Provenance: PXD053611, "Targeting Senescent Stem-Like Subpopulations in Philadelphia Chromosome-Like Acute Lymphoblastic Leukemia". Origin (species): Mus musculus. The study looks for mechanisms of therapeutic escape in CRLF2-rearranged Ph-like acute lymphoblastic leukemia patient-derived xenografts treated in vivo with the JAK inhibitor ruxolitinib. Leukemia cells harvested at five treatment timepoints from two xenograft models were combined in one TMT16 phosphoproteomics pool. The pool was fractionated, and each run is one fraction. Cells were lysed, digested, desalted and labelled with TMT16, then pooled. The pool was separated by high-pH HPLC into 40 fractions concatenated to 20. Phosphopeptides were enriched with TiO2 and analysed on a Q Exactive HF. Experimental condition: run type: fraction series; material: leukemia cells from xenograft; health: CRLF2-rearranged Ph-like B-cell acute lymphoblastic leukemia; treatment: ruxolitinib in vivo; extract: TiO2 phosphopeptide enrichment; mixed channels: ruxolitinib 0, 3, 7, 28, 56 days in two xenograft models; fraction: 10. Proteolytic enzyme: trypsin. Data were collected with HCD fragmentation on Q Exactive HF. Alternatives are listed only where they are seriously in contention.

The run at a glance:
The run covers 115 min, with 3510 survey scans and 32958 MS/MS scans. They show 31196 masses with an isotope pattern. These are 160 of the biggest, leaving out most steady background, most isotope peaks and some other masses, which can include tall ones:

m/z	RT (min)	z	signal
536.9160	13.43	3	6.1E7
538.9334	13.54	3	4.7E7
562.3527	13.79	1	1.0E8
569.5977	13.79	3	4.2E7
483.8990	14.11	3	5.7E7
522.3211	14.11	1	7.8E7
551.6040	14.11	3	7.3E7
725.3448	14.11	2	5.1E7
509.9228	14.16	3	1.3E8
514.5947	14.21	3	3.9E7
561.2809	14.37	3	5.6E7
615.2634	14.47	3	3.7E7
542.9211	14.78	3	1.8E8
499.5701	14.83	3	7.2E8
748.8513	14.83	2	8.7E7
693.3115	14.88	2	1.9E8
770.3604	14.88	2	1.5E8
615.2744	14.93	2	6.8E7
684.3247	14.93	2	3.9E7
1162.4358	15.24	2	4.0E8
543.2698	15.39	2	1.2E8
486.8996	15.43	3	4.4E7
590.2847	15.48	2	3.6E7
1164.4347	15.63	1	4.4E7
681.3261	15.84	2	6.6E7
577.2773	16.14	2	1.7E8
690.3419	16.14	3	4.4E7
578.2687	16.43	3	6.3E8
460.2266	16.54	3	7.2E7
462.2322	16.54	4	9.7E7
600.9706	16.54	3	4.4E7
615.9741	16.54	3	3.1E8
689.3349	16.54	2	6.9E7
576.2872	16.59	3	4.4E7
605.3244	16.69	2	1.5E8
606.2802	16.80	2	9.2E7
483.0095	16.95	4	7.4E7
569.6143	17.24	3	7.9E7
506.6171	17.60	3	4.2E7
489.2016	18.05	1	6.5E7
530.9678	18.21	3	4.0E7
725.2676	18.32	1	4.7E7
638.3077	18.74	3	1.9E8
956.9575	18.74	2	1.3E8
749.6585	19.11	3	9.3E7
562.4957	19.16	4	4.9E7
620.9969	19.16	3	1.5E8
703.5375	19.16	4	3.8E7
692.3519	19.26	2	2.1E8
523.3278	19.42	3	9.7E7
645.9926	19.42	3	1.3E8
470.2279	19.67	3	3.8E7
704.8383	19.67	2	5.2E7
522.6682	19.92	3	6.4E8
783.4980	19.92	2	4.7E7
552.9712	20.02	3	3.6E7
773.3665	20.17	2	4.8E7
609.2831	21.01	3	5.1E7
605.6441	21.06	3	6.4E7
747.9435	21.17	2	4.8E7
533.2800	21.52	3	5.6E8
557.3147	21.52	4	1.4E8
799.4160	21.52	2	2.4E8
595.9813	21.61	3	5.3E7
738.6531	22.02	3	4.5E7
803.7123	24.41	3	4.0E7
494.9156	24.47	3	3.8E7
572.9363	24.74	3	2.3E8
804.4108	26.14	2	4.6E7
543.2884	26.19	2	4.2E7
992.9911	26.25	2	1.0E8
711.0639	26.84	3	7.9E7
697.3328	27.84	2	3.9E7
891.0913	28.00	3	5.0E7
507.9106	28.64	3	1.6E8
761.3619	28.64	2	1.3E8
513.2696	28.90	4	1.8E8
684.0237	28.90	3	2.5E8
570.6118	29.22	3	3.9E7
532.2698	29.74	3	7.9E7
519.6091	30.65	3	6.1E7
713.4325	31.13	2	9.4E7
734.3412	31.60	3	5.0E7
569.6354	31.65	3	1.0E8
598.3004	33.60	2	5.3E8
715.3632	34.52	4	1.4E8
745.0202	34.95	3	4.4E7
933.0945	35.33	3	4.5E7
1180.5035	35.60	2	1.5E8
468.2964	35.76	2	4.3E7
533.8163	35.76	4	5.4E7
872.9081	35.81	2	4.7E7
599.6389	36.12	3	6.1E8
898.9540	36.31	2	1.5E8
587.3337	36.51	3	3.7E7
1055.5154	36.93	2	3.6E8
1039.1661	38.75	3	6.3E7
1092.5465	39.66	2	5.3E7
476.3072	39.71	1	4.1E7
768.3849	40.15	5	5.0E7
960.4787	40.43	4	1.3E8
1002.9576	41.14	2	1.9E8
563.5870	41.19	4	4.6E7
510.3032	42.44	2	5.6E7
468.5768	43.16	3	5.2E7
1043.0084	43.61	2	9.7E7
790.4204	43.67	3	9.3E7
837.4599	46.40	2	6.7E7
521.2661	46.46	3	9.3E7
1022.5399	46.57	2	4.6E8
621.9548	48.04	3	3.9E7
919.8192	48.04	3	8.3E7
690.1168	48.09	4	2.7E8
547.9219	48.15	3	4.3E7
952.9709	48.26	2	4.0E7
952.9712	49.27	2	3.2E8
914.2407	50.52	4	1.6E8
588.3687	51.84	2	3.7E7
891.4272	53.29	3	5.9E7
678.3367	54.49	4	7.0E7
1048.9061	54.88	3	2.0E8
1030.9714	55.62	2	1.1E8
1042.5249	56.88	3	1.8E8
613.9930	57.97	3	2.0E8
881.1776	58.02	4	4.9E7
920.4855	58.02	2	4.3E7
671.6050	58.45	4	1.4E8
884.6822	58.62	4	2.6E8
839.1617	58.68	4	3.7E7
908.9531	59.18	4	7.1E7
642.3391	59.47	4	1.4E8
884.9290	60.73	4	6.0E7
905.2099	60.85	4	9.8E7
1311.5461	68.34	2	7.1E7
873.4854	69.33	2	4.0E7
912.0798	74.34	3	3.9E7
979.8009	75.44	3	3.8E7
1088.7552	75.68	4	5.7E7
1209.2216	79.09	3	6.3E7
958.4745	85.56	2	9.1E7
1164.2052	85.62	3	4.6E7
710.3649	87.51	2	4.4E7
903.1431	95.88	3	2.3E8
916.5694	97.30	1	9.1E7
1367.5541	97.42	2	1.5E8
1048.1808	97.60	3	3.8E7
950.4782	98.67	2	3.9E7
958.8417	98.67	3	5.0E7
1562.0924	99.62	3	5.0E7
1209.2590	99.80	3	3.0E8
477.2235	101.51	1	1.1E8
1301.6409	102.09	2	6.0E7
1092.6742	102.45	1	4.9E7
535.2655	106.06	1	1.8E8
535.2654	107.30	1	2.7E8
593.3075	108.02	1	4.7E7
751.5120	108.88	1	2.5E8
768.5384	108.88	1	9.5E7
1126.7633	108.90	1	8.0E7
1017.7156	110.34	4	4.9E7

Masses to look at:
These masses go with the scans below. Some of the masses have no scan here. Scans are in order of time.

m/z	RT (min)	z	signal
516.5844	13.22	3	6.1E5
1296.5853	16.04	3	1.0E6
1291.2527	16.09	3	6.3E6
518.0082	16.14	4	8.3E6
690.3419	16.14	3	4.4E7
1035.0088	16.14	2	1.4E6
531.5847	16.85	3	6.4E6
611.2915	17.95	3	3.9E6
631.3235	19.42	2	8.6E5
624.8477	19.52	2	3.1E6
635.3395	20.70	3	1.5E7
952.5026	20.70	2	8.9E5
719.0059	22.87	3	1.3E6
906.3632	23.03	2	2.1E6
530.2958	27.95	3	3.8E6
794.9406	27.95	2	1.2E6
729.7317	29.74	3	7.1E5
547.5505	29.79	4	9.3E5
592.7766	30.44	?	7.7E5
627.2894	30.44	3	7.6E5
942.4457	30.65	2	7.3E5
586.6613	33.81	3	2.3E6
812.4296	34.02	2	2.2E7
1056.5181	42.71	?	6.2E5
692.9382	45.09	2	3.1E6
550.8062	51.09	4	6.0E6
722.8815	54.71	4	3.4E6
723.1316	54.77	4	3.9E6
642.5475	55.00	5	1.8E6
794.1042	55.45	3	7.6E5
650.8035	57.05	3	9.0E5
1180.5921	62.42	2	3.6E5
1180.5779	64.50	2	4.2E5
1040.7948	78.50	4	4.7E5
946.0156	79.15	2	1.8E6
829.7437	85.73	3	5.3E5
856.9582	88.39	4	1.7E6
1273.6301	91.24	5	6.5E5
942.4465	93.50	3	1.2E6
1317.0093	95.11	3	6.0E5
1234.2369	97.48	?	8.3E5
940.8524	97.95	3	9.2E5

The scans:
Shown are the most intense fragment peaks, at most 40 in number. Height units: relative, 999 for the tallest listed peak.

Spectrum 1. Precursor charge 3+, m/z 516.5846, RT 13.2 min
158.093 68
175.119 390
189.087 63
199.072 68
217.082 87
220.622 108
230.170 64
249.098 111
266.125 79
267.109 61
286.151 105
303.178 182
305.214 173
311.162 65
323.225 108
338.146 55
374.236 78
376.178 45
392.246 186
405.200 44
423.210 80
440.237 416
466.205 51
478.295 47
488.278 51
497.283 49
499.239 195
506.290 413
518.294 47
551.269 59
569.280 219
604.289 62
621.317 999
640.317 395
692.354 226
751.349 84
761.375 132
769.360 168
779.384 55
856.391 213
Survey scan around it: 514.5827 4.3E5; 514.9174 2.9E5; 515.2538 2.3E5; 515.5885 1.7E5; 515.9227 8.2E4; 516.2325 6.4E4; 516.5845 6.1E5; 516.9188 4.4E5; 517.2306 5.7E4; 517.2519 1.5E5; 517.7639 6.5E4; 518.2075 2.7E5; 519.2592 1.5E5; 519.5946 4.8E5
Hits:
* [TMTpro]-SVNLM[Oxidation]Y[Phospho]HQR	0.65
* [TMTpro]-S[Phospho]VNLM[Oxidation]YHQR	0.20
* [TMTpro]-SNVLM[Oxidation]Y[Phospho]HQR	0.10
Fragment ions, assuming the first:
ion	m/z
y1 +R	175.119
y2 +Q	303.178
y3 +H	440.237
y3²⁺	220.622
b1 +[TMTpro]-S	392.246
y1-NH3	158.093
y2-NH3	286.151
y3-NH3	423.210
whole tag	305.214

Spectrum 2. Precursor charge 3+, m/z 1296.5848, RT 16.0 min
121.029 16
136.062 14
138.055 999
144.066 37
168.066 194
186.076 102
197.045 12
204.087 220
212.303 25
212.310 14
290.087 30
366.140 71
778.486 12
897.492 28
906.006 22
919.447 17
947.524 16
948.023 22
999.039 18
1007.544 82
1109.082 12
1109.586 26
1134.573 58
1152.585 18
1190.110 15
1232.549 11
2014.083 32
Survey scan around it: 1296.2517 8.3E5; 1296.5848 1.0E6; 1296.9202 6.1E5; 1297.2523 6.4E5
Hits: no reliable match

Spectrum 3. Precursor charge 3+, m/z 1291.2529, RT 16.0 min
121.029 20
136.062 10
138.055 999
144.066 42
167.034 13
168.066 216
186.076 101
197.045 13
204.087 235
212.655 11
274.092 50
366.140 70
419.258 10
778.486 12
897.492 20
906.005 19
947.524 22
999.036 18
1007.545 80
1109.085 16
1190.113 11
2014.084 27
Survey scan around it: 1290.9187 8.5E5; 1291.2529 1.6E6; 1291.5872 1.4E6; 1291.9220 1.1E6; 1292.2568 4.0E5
Hits: unknown

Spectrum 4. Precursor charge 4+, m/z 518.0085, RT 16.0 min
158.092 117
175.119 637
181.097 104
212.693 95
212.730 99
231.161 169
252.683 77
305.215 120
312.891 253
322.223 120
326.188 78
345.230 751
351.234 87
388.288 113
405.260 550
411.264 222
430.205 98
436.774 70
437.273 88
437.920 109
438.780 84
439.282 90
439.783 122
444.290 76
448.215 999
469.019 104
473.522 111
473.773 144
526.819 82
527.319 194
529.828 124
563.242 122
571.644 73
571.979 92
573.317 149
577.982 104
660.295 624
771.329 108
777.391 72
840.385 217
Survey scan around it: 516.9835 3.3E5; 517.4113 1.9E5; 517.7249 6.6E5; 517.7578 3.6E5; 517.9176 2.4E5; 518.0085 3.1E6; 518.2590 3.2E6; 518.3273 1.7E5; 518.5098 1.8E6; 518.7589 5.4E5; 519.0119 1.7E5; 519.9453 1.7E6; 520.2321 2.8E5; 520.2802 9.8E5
Hits:
* [TMTpro]-RAK[TMTpro]S[Phospho]PT[Phospho]PDGSER	0.99
Fragment ions:
ion	m/z
y1 +R	175.119
y4 +GSE	448.215
y5 +D	563.242
y6 +P	660.295
b1²⁺ +[TMTpro]-R	231.161
b3³⁺ +AK[TMTpro]	322.223
y1-NH3	158.092
y4-H2O	430.205
y8-H3PO4	840.385
whole tag	305.215

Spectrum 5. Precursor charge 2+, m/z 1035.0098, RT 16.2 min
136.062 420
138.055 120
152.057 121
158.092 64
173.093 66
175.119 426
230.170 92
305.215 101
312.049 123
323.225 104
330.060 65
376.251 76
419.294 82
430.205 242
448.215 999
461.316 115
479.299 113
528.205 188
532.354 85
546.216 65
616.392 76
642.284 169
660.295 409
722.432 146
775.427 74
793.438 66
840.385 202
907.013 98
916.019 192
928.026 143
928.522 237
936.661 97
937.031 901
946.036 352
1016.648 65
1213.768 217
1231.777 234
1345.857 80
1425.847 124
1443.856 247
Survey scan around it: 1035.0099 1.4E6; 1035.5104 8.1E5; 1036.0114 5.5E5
Hits:
* [TMTpro]-RAK[TMTpro]S[Phospho]PTPDGS[Phospho]ER	0.60
* [TMTpro]-RAK[TMTpro]S[Phospho]PT[Phospho]PDGSER	0.30
* [TMTpro]-RAK[TMTpro]SPT[Phospho]PDGS[Phospho]ER	0.10
Fragment ions, assuming the first:
ion	m/z
y1 +R	175.119
b1 +[TMTpro]-R	461.316
b2 +A	532.354
y1-NH3	158.092
y4-H3PO4	430.205
y6-H3PO4	642.284
y8-H3PO4	840.385
b6-H3PO4	1231.777
b6-H3PO4²⁺	616.392
b8-H3PO4	1443.856
b8-H3PO4²⁺	722.432
a3	936.661
whole tag	305.215

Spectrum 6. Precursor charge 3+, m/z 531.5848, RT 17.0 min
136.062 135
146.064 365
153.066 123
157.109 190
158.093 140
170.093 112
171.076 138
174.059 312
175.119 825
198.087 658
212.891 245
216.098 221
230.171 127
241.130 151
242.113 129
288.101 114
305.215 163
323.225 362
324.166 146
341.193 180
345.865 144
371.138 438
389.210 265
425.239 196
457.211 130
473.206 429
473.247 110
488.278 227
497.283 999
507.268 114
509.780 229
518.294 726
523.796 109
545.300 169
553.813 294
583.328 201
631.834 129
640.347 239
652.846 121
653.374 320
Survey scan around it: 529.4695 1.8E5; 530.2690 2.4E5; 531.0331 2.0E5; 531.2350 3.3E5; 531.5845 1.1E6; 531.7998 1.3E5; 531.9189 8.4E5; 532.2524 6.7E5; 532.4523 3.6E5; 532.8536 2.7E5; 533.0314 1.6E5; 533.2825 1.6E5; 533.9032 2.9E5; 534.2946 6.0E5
Hits:
* [Acetyl]-MNTAPSRPS[Phospho]PTRR	0.45
* [Acetyl]-MNTAPSRPSPT[Phospho]RR	0.30
* [Acetyl]-MNTAPS[Phospho]RPSPTRR	0.15
Fragment ions, assuming the first:
ion	m/z
y1 +R	175.119
b1 +[Acetyl]-M	174.059
b2 +N	288.101
y1-H2O	157.109
y1-NH3	158.093
y9-H3PO4²⁺	518.294
y10-H3PO4²⁺	553.813
b3-H2O	371.138
a1	146.064
internal PSR	341.193

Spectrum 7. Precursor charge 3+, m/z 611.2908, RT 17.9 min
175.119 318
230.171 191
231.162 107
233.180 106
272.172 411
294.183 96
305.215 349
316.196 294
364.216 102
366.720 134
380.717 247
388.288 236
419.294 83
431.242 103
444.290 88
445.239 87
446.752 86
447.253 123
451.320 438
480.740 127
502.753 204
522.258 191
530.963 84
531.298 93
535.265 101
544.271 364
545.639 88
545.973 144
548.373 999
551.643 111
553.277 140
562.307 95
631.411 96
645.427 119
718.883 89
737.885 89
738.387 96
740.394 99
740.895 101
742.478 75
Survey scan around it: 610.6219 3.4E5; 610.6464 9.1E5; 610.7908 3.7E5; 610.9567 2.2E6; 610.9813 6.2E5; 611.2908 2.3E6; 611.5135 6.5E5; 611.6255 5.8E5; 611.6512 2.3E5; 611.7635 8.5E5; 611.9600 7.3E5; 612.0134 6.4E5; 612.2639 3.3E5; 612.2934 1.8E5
Hits: no confident match

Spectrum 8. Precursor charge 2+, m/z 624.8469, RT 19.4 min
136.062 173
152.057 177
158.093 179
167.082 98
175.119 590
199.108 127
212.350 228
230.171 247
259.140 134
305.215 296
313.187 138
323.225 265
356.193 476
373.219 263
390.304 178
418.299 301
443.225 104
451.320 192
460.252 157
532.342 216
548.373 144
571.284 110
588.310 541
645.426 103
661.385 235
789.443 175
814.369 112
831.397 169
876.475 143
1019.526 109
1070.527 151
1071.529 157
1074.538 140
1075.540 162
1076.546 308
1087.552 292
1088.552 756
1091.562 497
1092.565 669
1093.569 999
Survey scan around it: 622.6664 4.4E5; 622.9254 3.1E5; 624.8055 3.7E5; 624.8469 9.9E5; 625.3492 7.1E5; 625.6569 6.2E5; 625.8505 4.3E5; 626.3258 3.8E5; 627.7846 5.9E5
Hits:
* [TMTpro]-LNEQSPTR	0.99
Fragment ions:
ion	m/z
y1 +R	175.119
y3 +PT	373.219
y4 +S	460.252
y5 +Q	588.310
y7 +NE	831.397
b1 +[TMTpro]-L	418.299
b2 +N	532.342
b3 +E	661.385
b4 +Q	789.443
b5 +S	876.475
y1-NH3	158.093
y2-NH3	259.140
y3-NH3	356.193
y4-NH3	443.225
y5-NH3	571.284
y7-NH3	814.369
a1	390.304
whole tag	305.215

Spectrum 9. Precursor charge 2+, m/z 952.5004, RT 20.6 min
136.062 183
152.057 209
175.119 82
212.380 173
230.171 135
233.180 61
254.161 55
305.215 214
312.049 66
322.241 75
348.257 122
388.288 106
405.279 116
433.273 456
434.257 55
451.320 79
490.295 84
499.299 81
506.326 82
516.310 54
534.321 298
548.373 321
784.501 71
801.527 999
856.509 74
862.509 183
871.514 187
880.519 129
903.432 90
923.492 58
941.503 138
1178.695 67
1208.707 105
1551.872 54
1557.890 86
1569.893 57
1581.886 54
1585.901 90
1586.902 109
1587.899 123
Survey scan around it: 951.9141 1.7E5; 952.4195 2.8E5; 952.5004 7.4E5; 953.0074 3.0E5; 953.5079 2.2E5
Hits:
* [TMTpro]-QTPM[Oxidation]ASS[Phospho]PRPK[TMTpro]	0.90
* [TMTpro]-QTPM[Oxidation]AS[Phospho]SPRPK[TMTpro]	0.05
Fragment ions, assuming the first:
ion	m/z
y1 +K[TMTpro]	451.320
y2 +P	548.373
y4 +PR	801.527
b1 +[TMTpro]-Q	433.273
b2 +T	534.321
y4-NH3	784.501
b2-H2O	516.310
a1	405.279
a2	506.326
internal PR	254.161
whole tag	305.215

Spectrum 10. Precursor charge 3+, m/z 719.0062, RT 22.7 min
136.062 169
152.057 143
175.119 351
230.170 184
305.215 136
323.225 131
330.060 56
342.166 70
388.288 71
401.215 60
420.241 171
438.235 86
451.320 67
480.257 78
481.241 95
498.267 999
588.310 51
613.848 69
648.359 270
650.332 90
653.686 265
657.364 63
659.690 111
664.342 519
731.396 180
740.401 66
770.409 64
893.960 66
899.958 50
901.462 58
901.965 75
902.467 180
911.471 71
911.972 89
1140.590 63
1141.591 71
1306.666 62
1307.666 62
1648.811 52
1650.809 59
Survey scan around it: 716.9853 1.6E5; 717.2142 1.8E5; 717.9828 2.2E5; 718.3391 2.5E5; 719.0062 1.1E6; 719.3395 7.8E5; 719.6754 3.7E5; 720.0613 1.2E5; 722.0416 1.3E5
Hits:
* [TMTpro]-DTESGK[TMTpro]S[Phospho]PS[Phospho]PPER	0.98
Fragment ions:
ion	m/z
y1 +R	175.119
y3 +PE	401.215
y4 +P	498.267
b1 +[TMTpro]-D	420.241
b3 +TE	650.332
b6²⁺ +SGK[TMTpro]	613.848
y4-H2O	480.257
y4-NH3	481.241
y6-H3PO4	664.342
b7-H3PO4²⁺	648.359
whole tag	305.215

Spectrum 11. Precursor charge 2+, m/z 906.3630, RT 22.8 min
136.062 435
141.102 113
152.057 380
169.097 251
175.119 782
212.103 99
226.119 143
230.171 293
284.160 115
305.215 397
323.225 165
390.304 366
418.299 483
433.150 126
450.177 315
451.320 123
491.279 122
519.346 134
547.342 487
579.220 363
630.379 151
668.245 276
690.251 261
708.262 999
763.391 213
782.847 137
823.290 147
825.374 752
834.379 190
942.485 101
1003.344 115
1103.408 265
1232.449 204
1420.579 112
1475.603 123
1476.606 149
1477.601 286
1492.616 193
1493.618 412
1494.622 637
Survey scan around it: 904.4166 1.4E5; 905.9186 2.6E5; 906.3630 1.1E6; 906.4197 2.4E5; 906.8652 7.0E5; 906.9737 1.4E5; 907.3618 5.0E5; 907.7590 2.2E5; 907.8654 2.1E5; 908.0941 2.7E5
Hits:
* [TMTpro]-LEM[Oxidation]QS[Phospho]DEEC[Carbamidomethyl]DR	0.99
Fragment ions:
ion	m/z
y1 +R	175.119
y3 +C[Carbamidomethyl]D	450.177
y4 +E	579.220
y5 +E	708.262
y6 +D	823.290
b1 +[TMTpro]-L	418.299
b2 +E	547.342
y3-NH3	433.150
y5-H2O	690.251
b3-CH4SO	630.379
a1	390.304
a2	519.346
whole tag	305.215

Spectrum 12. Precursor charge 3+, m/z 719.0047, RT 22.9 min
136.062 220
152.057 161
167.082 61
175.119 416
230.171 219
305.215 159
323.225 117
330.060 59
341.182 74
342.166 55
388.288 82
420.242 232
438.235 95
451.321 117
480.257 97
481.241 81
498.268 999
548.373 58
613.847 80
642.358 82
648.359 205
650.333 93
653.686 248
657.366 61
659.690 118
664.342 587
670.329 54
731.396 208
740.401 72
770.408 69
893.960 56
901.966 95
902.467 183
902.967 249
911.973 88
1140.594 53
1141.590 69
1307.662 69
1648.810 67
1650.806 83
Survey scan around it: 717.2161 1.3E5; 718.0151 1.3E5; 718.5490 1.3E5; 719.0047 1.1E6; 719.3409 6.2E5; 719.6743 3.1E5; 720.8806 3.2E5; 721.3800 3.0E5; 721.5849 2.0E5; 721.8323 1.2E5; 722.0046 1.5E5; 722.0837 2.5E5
Same precursor as scan 10 and at about the same time. Recurring here: scan 10's b1, b3, b6²⁺, y1 and y4.
Hits:
* [TMTpro]-DTESGK[TMTpro]S[Phospho]PS[Phospho]PPER	0.98
Fragment ions:
ion	m/z
y1 +R	175.119
y4 +PPE	498.268
b1 +[TMTpro]-D	420.242
b3 +TE	650.333
b6²⁺ +SGK[TMTpro]	613.847
y4-H2O	480.257
y4-NH3	481.241
y6-H3PO4	664.342
b7-H3PO4²⁺	648.359
whole tag	305.215

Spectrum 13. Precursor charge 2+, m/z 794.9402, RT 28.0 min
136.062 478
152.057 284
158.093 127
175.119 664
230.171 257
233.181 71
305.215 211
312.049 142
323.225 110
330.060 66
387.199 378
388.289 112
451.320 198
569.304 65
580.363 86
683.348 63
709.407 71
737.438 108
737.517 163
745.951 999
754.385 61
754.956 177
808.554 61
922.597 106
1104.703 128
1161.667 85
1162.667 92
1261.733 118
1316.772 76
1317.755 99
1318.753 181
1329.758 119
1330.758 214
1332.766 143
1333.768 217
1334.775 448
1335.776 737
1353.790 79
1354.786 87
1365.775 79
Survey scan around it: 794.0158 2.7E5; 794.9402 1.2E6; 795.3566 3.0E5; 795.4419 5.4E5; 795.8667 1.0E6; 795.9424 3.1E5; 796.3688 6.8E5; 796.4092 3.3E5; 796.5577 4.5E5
Hits:
* [TMTpro]-K[TMTpro]ANLS[Phospho]PDR	0.99
Fragment ions:
ion	m/z
y1 +R	175.119
y3 +PD	387.199
b1 +[TMTpro]-K[TMTpro]	737.517
b2 +A	808.554
b3 +N	922.597
y1-NH3	158.093
y5-H3PO4	569.304
y6-H3PO4	683.348
y7-H3PO4	754.385
b5-H3PO4	1104.703
b7-H3PO4	1316.772
precursor-H3PO4²⁺	745.951
whole tag	305.215

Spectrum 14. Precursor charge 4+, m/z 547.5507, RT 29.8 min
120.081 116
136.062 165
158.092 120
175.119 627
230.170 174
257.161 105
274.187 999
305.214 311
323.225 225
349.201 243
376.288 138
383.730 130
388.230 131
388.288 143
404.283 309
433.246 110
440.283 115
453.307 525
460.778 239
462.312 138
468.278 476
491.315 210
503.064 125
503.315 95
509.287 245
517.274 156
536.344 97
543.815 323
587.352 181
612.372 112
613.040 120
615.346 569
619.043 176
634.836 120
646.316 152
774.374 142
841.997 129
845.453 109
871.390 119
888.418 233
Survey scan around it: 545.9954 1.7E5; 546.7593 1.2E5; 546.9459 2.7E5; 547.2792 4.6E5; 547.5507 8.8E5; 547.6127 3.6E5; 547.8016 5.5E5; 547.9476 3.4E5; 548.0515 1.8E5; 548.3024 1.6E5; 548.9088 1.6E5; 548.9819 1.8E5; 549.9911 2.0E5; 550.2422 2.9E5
Hits:
* [TMTpro]-VK[TMTpro]S[Phospho]PS[Phospho]PK[TMTpro]SER	0.85
* another sequence or form	0.15
Fragment ions:
ion	m/z
y1 +R	175.119
y5²⁺	460.778
b1 +[TMTpro]-V	404.283
y1-NH3	158.092
y7-H3PO4²⁺	543.815
b3-H3PO4²⁺	453.307
a1	376.288
whole tag	305.214

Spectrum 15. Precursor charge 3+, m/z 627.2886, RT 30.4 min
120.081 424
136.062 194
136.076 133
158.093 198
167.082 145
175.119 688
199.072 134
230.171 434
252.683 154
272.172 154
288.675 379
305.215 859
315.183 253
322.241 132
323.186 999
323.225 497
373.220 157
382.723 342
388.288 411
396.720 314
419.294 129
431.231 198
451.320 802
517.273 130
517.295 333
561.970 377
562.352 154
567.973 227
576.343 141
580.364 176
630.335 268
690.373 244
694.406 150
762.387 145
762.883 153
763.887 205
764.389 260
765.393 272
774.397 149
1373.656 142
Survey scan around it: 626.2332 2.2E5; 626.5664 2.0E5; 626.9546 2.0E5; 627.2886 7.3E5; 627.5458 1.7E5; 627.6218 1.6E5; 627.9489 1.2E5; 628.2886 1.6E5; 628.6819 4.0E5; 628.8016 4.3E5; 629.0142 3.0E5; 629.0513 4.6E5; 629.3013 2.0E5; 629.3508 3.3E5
Hits:
* [TMTpro]-RDS[Phospho]FS[Phospho]ENEK[TMTpro]	0.99
Fragment ions:
ion	m/z
y1 +K[TMTpro]	451.320
y2 +E	580.364
y3 +N	694.406
b2 +[TMTpro]-RD	576.343
b2²⁺	288.675
y2-H2O	562.352
b3-H3PO4²⁺	323.186
b4-H3PO4²⁺	396.720
immonium F	120.081
whole tag	305.215

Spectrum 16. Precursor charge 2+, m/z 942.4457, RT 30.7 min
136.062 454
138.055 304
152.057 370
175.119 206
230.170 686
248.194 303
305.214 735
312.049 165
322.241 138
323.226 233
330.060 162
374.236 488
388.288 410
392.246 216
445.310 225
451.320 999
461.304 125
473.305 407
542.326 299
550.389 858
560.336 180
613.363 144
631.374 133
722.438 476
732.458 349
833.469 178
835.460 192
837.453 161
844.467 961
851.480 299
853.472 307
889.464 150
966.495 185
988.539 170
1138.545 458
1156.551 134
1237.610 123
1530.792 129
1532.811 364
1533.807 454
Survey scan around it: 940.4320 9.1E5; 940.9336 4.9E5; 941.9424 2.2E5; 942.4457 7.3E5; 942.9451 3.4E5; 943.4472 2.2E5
Hits:
* [TMTpro]-SVS[Phospho]AS[Phospho]HEGDVK[TMTpro]	0.50
* [TMTpro]-S[Phospho]VSAS[Phospho]HEGDVK[TMTpro]	0.50
Fragment ions, assuming the first:
ion	m/z
y1 +K[TMTpro]	451.320
y2 +V	550.389
y4 +GD	722.438
y5 +E	851.480
y6 +H	988.539
b1 +[TMTpro]-S	392.246
y5-H2O	833.469
b2-H2O	473.305
b3-H3PO4	560.336
b4-H3PO4	631.374
whole tag	305.214

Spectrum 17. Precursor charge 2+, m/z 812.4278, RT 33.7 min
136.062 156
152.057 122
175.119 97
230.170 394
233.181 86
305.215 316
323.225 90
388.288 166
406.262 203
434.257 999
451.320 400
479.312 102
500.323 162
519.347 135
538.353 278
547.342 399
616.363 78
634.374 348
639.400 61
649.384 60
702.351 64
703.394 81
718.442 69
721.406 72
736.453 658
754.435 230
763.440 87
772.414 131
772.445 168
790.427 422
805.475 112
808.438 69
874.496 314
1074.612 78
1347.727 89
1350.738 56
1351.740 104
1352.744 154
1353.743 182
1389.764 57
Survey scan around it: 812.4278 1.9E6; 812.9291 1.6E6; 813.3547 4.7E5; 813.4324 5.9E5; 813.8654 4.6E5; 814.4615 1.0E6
Hits:
* [TMTpro]-EISSS[Phospho]PTSK[TMTpro]	0.98
Fragment ions:
ion	m/z
y1 +K[TMTpro]	451.320
y2 +S	538.353
y3 +T	639.400
y4 +P	736.453
b1 +[TMTpro]-E	434.257
b2 +I	547.342
b3 +S	634.374
b4 +S	721.406
y4-H2O	718.442
y5-H3PO4	805.475
b3-H2O	616.363
b4-H2O	703.394
b5-H3PO4	790.427
a1	406.262
a2	519.347
precursor-H3PO4²⁺	763.440
whole tag	305.215

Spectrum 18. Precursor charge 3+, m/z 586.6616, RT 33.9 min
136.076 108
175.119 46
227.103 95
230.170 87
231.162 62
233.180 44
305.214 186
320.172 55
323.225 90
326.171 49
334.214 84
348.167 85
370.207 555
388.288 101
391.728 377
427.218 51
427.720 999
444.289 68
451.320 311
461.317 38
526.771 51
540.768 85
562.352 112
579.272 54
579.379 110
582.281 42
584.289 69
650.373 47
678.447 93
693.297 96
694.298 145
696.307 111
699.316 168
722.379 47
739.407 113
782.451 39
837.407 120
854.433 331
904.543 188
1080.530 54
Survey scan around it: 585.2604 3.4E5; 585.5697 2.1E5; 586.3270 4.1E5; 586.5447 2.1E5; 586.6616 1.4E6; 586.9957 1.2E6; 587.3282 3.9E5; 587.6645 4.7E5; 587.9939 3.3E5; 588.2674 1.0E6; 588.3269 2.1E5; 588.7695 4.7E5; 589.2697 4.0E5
Hits:
* [TMTpro]-RYDDPEVQK[TMTpro]	0.99
Fragment ions:
ion	m/z
y1 +K[TMTpro]	451.320
y2 +Q	579.379
y3 +V	678.447
y5 +PE	904.543
b1 +[TMTpro]-R	461.317
b1²⁺	231.162
b3 +YD	739.407
b3²⁺	370.207
b4 +D	854.433
b4²⁺	427.720
b6 +PE	1080.530
b6²⁺	540.768
y2-NH3	562.352
b3-NH3	722.379
b4-NH3	837.407
internal PE	227.103
internal PEV	326.171
immonium Y	136.076
whole tag	305.214

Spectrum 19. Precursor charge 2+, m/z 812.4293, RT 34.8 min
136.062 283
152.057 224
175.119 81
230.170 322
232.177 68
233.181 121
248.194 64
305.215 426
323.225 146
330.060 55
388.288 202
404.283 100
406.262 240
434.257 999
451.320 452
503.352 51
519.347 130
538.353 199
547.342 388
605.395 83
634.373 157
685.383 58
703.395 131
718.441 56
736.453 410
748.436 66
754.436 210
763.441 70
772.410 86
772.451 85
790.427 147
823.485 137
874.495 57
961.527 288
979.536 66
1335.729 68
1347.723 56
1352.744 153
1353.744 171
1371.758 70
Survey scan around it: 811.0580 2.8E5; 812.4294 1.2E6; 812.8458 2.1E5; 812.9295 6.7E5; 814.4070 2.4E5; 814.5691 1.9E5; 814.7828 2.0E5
Same precursor as scan 17. A modification may sit on another residue here, which would move the fragments between the two sites. The peaks in common include that scan's b1, b2, b3, y1, y2 and y4.
Hits:
* [TMTpro]-EISS[Phospho]SPTSK[TMTpro]	0.80
* [TMTpro]-EISSS[Phospho]PTSK[TMTpro]	0.15
Fragment ions, assuming the first:
ion	m/z
y1 +K[TMTpro]	451.320
y2 +S	538.353
y4 +PT	736.453
y5 +S	823.485
b1 +[TMTpro]-E	434.257
b2 +I	547.342
b3 +S	634.373
y4-H2O	718.441
y7-H3PO4	979.536
b4-H3PO4	703.395
b5-H3PO4	790.427
a1	406.262
a2	519.347
precursor-H3PO4²⁺	763.441
whole tag	305.215

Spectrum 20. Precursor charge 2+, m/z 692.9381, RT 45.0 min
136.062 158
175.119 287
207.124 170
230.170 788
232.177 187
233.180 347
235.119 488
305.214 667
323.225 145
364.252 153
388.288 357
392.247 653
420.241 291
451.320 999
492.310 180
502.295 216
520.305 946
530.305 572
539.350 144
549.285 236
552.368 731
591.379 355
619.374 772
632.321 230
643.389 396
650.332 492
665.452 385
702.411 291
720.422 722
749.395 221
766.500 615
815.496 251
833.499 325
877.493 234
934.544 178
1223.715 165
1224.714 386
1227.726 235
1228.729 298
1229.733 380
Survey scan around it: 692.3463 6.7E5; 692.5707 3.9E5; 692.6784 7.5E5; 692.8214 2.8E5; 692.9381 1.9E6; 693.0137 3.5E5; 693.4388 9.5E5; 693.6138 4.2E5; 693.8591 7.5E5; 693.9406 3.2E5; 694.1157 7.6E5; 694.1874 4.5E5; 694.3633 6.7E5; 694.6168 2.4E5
Hits:
* [TMTpro]-SQVTLTK[TMTpro]	0.99
Fragment ions:
ion	m/z
y1 +K[TMTpro]	451.320
y2 +T	552.368
y3 +L	665.452
y4 +T	766.500
b1 +[TMTpro]-S	392.247
b2 +Q	520.305
b3 +V	619.374
b4 +T	720.422
b5 +L	833.499
b2-H2O	502.295
b4-H2O	702.411
b5-H2O	815.496
a1	364.252
a2	492.310
a3	591.379
whole tag	305.214

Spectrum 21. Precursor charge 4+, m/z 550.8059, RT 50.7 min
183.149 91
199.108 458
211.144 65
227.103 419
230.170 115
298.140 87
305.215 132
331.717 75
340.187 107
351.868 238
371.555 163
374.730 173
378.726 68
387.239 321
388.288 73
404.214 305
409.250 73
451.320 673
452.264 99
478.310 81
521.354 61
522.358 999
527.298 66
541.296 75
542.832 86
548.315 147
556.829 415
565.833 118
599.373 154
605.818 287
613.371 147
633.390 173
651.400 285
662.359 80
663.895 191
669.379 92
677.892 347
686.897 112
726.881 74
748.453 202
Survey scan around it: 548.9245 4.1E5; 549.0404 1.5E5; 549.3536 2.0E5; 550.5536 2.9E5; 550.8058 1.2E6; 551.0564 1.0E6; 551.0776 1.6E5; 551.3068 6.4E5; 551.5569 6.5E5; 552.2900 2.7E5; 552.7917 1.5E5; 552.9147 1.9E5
Hits: not identified

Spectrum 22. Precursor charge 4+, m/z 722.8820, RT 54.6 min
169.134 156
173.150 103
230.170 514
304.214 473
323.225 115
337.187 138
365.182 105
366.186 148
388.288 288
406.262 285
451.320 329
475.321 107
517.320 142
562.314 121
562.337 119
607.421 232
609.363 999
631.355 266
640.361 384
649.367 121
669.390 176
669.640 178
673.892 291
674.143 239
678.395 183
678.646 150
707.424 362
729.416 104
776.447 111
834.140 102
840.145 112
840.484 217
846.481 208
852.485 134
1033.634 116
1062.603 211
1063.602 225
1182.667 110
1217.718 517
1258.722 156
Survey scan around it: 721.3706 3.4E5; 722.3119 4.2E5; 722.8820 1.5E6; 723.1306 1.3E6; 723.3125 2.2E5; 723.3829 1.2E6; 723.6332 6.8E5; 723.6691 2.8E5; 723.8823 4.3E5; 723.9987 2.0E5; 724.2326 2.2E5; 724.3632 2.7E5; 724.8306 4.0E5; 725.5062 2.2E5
Hits:
* [TMTpro]-TSS[Phospho]K[TMTpro]ESS[Phospho]PVPSPTLDRK[TMTpro]	0.45
* [TMTpro]-TS[Phospho]SK[TMTpro]ESS[Phospho]PVPSPTLDRK[TMTpro]	0.35
* [TMTpro]-TSS[Phospho]K[TMTpro]ES[Phospho]SPVPSPTLDRK[TMTpro]	0.10
* [TMTpro]-TS[Phospho]SK[TMTpro]ES[Phospho]SPVPSPTLDRK[TMTpro]	0.05
Fragment ions, assuming the first:
ion	m/z
y1 +K[TMTpro]	451.320
y2 +R	607.421
y2²⁺	304.214
y6	1033.634
y6²⁺	517.320
y8 +PS	1217.718
y8²⁺	609.363
y10²⁺ +PV	707.424
b1 +[TMTpro]-T	406.262
b3-H3PO4	562.314
b5-H3PO4²⁺	562.337

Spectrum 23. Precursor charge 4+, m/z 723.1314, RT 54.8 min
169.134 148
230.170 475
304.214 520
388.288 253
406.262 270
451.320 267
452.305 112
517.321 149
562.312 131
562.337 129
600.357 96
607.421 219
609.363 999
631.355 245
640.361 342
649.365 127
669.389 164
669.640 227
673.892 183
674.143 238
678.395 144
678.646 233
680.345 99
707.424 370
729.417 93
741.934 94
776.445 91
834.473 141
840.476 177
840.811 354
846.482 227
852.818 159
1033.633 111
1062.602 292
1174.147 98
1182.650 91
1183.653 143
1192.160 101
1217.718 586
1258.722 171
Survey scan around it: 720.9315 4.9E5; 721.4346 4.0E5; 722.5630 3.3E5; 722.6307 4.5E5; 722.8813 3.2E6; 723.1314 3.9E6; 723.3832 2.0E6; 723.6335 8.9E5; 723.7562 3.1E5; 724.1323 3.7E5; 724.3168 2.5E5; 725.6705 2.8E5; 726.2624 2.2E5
Hits:
* [TMTpro]-TSS[Phospho]K[TMTpro]ESS[Phospho]PVPSPTLDRK[TMTpro] as its M+1 isotope	0.50
* [TMTpro]-TS[Phospho]SK[TMTpro]ESS[Phospho]PVPSPTLDRK[TMTpro] as its M+1 isotope	0.35
* [TMTpro]-TSSK[TMTpro]ES[Phospho]S[Phospho]PVPSPTLDRK[TMTpro] as its M+1 isotope	0.05
Fragment ions, assuming the first:
ion	m/z
y1 +K[TMTpro]	451.320
y2 +R	607.421
y2²⁺	304.214
y6	1033.633
y6²⁺	517.321
y8 +PS	1217.718
y8²⁺	609.363
y10²⁺ +PV	707.424
b1 +[TMTpro]-T	406.262
y8-H2O²⁺	600.357
y11-H3PO4²⁺	741.934
b3-H3PO4	562.312
b5-H3PO4²⁺	562.337

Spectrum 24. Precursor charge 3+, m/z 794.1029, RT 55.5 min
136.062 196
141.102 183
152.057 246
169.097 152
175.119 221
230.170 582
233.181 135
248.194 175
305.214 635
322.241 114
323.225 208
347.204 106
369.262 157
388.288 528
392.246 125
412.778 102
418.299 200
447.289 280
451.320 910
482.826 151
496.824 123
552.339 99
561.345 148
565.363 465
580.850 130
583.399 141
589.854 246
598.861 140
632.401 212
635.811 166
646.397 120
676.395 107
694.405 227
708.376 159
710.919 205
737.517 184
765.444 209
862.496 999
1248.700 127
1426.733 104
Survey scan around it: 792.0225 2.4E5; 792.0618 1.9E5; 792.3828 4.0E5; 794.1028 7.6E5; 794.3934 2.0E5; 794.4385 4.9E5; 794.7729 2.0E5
Hits:
* [TMTpro]-K[TMTpro]SS[Phospho]VEGLEPAENK[TMTpro]	0.98
Fragment ions:
ion	m/z
y1 +K[TMTpro]	451.320
y2 +N	565.363
y3 +E	694.405
y4 +A	765.444
y5 +P	862.496
b1 +[TMTpro]-K[TMTpro]	737.517
b1²⁺	369.262
b2²⁺ +S	412.778
y3-H2O	676.395
b3-H3PO4²⁺	447.289
b4-H3PO4²⁺	496.824
b5-H3PO4²⁺	561.345
b6-H3PO4²⁺	589.854
b7-H3PO4²⁺	646.397
b8-H3PO4²⁺	710.919
internal PA-CO	141.102
internal PA	169.097
whole tag	305.214

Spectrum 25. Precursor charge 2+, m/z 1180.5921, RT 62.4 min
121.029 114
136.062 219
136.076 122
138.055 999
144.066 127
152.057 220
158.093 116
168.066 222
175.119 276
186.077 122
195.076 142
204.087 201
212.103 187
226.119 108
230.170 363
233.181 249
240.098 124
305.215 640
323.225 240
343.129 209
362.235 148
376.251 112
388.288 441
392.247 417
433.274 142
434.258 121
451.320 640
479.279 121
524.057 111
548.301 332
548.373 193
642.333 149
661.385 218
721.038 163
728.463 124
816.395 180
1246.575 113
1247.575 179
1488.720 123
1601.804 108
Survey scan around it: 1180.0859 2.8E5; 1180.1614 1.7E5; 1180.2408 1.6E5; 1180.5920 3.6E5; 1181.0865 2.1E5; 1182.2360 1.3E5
Hits:
* [TMTpro]-SSS[Phospho]LIQLTSQNSSPNQQR as its M+1 isotope	0.70
* another sequence or form	0.30
Fragment ions:
ion	m/z
y1 +R	175.119
y5	642.333
y7 +SS	816.395
y11	1246.575
b1 +[TMTpro]-S	392.247
b2 +S	479.279
y1-NH3	158.093
b3-H3PO4	548.301
b4-H3PO4	661.385
whole tag	305.215
y11+i	1247.575

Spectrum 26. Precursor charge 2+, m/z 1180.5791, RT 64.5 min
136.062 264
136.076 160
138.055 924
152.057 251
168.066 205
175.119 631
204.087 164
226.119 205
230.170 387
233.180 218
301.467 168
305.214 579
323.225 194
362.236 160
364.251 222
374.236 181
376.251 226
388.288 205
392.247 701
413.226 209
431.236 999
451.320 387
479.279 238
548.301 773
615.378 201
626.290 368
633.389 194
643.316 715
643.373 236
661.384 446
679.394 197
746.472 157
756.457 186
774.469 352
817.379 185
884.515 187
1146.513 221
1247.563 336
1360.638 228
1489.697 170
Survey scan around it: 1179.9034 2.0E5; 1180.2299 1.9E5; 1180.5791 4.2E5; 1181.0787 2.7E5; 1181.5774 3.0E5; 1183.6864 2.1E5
Hits:
* [TMTpro]-SSSLIQLT[Phospho]SQNSSPN[Deamidated]QQR	0.65
* another sequence or form	0.35
Fragment ions:
ion	m/z
y1 +R	175.119
y3 +QQ	431.236
y5 +PN[Deamidated]	643.316
y7 +SS	817.379
y10 +SQN	1146.513
b1 +[TMTpro]-S	392.247
b2 +S	479.279
b4 +SL	679.394
y3-H2O	413.226
y5-NH3	626.290
b3-H2O	548.301
b4-H2O	661.384
b5-H2O	774.469
a1	364.251
whole tag	305.214

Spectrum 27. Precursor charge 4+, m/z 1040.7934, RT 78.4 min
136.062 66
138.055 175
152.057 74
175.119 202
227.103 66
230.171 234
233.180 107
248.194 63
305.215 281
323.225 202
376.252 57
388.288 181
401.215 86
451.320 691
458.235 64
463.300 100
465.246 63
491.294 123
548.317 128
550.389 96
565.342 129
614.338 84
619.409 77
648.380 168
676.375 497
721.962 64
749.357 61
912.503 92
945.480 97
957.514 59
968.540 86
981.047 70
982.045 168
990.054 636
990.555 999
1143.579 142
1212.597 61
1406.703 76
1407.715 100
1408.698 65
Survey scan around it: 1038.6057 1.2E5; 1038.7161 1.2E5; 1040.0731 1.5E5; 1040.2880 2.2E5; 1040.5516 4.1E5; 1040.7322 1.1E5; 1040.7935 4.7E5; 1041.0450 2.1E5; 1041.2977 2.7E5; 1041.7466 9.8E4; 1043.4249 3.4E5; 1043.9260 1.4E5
Hits:
* [TMTpro]-WGQPPSPT[Phospho]PVPRPPDADPNTPSPK[TMTpro]PLEGRPER as its M+2 isotope	0.70
* [TMTpro]-WGQPPSPTPVPRPPDADPNTPS[Phospho]PK[TMTpro]PLEGRPER as its M+2 isotope	0.10
* [TMTpro]-WGQPPS[Phospho]PTPVPRPPDADPNTPSPK[TMTpro]PLEGRPER as its M+2 isotope	0.05
* another sequence or form	0.15
Fragment ions, assuming the first:
ion	m/z
y1 +R	175.119
y3 +PE	401.215
y5 +GR	614.338
y15²⁺	990.054
b1 +[TMTpro]-W	491.294
b2 +G	548.317
b3 +Q	676.375
b6 +PPS	957.514
y15-H2O²⁺	981.047
a1	463.300
a3	648.380
whole tag	305.215
y15²⁺+i	990.555

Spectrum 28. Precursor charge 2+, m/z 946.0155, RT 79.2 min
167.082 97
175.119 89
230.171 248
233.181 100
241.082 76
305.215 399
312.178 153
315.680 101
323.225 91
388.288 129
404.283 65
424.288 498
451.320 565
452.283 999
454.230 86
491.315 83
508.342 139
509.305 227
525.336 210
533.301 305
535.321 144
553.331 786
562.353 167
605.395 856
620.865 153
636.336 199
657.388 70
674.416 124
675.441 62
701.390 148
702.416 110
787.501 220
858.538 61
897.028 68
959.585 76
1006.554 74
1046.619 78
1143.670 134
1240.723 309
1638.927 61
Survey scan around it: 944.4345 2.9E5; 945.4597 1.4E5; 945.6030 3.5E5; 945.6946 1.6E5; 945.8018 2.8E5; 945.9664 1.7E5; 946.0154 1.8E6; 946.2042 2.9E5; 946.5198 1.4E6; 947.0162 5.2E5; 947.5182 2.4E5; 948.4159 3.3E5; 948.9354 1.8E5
Hits:
* [TMTpro]-FTPPSTALS[Phospho]PGK[TMTpro]	0.99
Fragment ions:
ion	m/z
y1 +K[TMTpro]	451.320
y2 +G	508.342
y3 +P	605.395
b1 +[TMTpro]-F	452.283
b2 +T	553.331
b7	1006.554
y2-NH3	491.315
y4-H3PO4	674.416
y5-H3PO4	787.501
y6-H3PO4	858.538
y7-H3PO4	959.585
y8-H3PO4	1046.619
y9-H3PO4	1143.670
y10-H3PO4	1240.723
y10-H3PO4²⁺	620.865
b2-H2O	535.321
a1	424.288
a2	525.336
precursor-H3PO4²⁺	897.028
internal PPSTA	454.230
whole tag	305.215

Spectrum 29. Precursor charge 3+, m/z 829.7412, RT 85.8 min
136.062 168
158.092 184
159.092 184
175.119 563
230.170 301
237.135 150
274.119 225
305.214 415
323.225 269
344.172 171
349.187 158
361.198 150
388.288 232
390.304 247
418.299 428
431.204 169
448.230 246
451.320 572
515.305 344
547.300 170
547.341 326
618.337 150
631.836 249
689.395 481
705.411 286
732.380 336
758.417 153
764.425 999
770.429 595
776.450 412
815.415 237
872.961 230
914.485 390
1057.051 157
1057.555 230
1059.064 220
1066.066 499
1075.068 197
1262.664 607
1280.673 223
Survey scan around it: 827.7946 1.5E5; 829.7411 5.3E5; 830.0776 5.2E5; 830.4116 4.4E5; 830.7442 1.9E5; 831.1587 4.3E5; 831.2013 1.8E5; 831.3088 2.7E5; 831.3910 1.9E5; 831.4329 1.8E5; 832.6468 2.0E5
Hits:
* [TMTpro]-LETGAPRPPAT[Phospho]VT[Phospho]NAVSWR	0.99
Fragment ions:
ion	m/z
y1 +R	175.119
y2 +W	361.198
y3 +S	448.230
y4 +V	547.300
y5 +A	618.337
y6 +N	732.380
b1 +[TMTpro]-L	418.299
b2 +E	547.341
b4 +TG	705.411
b5 +A	776.450
b7²⁺ +PR	515.305
y1-NH3	158.092
y2-NH3	344.172
y3-NH3	431.204
y7-H3PO4	815.415
y8-H3PO4	914.485
b11-H3PO4²⁺	689.395
a1	390.304
internal SW	274.119
immonium W	159.092
whole tag	305.214

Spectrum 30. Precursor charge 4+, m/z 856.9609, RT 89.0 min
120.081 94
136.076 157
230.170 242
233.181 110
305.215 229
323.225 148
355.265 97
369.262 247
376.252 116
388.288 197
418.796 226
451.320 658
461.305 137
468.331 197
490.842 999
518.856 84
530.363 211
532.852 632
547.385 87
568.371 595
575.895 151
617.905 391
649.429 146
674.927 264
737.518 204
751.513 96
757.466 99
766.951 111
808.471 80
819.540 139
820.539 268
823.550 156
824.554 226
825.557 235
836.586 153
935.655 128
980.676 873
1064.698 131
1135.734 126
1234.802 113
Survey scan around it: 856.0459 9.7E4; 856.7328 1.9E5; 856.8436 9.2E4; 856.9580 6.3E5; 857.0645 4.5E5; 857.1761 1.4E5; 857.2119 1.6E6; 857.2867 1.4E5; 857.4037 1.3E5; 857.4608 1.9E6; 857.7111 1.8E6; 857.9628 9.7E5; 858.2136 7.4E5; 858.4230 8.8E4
Hits: unidentified

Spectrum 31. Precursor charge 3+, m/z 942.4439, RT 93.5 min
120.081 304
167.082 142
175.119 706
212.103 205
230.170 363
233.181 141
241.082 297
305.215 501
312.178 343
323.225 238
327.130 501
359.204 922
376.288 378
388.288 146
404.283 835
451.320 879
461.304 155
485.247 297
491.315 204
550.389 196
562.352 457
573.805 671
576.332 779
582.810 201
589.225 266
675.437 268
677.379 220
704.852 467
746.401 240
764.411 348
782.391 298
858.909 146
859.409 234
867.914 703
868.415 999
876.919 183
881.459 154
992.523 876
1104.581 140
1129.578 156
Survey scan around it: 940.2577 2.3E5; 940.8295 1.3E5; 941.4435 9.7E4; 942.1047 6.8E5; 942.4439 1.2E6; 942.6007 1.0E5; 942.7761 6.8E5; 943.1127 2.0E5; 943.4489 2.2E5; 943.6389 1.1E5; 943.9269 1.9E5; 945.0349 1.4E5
Hits:
* [TMTpro]-VGDTSLDPNDFDFTVTGRGS[Phospho]PSR as its M+1 isotope	0.95
Fragment ions:
ion	m/z
y1 +R	175.119
y3 +PS	359.204
b1 +[TMTpro]-V	404.283
b2 +G	461.304
b3 +D	576.332
b4 +T	677.379
b5 +S	764.411
b7 +LD	992.523
y5-H3PO4	485.247
y11-H3PO4²⁺	573.805
y13-H3PO4²⁺	704.852
y16-H3PO4²⁺	867.914
b5-H2O	746.401
a1	376.288
internal PN	212.103
internal DPN	327.130
internal PNDFD	589.225
immonium F	120.081
whole tag	305.215
y16-H3PO4²⁺+i	868.415

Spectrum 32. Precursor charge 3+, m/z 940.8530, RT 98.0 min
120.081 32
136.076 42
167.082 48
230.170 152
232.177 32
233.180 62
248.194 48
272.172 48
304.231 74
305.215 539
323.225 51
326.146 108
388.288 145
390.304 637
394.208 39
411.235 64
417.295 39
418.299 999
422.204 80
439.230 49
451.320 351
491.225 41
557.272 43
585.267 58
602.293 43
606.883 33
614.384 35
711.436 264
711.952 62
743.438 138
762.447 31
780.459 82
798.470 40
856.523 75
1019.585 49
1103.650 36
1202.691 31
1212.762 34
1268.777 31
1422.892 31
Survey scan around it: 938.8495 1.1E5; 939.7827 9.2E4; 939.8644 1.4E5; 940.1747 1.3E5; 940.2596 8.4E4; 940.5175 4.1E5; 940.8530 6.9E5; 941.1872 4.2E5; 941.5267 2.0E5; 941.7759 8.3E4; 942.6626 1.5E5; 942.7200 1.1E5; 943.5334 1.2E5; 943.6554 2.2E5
Hits:
* [TMTpro]-IPGGNIYIS[Phospho]PLK[TMTpro]S[Phospho]PYK[TMTpro] as its M+1 isotope	0.95
Fragment ions:
ion	m/z
y1 +K[TMTpro]	451.320
y2 +Y	614.384
y3 +P	711.436
b1 +[TMTpro]-I	418.299
b5	743.438
b6 +I	856.523
b7 +Y	1019.585
y4-H3PO4	780.459
y5-H3PO4	1212.762
y5-H3PO4²⁺	606.883
y7-H3PO4	1422.892
y7-H3PO4²⁺	711.952
a1	390.304
internal PGGN	326.146
internal PGGNI	439.230
internal IS[Phospho]PL	491.225
internal PGGNIY	602.293
immonium Y	136.076
whole tag	305.215

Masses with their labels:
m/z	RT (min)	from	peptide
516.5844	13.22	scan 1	[TMTpro]-SVNLM[Oxidation]Y[Phospho]HQR (site uncertain)
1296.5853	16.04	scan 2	unlabelled
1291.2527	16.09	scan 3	unlabelled
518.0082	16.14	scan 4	[TMTpro]-RAK[TMTpro]S[Phospho]PT[Phospho]PDGSER
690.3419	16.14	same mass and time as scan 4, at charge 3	[TMTpro]-RAK[TMTpro]S[Phospho]PT[Phospho]PDGSER
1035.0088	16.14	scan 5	[TMTpro]-RAK[TMTpro]S[Phospho]PTPDGS[Phospho]ER (site uncertain)
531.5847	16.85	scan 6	[Acetyl]-MNTAPSRPS[Phospho]PTRR (site uncertain)
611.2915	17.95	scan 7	unlabelled
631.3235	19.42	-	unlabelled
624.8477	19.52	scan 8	[TMTpro]-LNEQSPTR
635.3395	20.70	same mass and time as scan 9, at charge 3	[TMTpro]-QTPM[Oxidation]ASS[Phospho]PRPK[TMTpro] (site uncertain)
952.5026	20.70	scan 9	[TMTpro]-QTPM[Oxidation]ASS[Phospho]PRPK[TMTpro] (site uncertain)
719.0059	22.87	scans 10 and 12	[TMTpro]-DTESGK[TMTpro]S[Phospho]PS[Phospho]PPER
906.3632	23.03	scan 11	[TMTpro]-LEM[Oxidation]QS[Phospho]DEEC[Carbamidomethyl]DR
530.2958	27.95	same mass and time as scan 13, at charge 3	[TMTpro]-K[TMTpro]ANLS[Phospho]PDR
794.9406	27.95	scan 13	[TMTpro]-K[TMTpro]ANLS[Phospho]PDR
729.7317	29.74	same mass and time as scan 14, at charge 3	[TMTpro]-VK[TMTpro]S[Phospho]PS[Phospho]PK[TMTpro]SER
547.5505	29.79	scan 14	[TMTpro]-VK[TMTpro]S[Phospho]PS[Phospho]PK[TMTpro]SER
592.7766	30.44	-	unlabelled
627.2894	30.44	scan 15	[TMTpro]-RDS[Phospho]FS[Phospho]ENEK[TMTpro]
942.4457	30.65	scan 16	[TMTpro]-SVS[Phospho]AS[Phospho]HEGDVK[TMTpro] (site uncertain)
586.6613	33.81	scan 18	[TMTpro]-RYDDPEVQK[TMTpro]
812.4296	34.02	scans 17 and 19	[TMTpro]-EISSS[Phospho]PTSK[TMTpro]
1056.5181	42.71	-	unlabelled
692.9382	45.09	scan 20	[TMTpro]-SQVTLTK[TMTpro]
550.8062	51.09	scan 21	unlabelled
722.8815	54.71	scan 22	[TMTpro]-TSS[Phospho]K[TMTpro]ESS[Phospho]PVPSPTLDRK[TMTpro] (site uncertain)
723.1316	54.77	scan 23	[TMTpro]-TSS[Phospho]K[TMTpro]ESS[Phospho]PVPSPTLDRK[TMTpro] as its M+1 isotope (site uncertain)
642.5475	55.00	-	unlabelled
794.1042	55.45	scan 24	[TMTpro]-K[TMTpro]SS[Phospho]VEGLEPAENK[TMTpro]
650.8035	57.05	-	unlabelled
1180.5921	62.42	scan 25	[TMTpro]-SSS[Phospho]LIQLTSQNSSPNQQR as its M+1 isotope (uncertain)
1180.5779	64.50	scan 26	[TMTpro]-SSSLIQLT[Phospho]SQNSSPN[Deamidated]QQR (uncertain)
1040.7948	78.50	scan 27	[TMTpro]-WGQPPSPT[Phospho]PVPRPPDADPNTPSPK[TMTpro]PLEGRPER as its M+2 isotope (site uncertain)
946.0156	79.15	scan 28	[TMTpro]-FTPPSTALS[Phospho]PGK[TMTpro]
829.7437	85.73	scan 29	[TMTpro]-LETGAPRPPAT[Phospho]VT[Phospho]NAVSWR
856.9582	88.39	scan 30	unlabelled
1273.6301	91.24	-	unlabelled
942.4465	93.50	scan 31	[TMTpro]-VGDTSLDPNDFDFTVTGRGS[Phospho]PSR as its M+1 isotope
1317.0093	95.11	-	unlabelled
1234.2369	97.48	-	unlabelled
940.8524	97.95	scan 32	[TMTpro]-IPGGNIYIS[Phospho]PLK[TMTpro]S[Phospho]PYK[TMTpro] as its M+1 isotope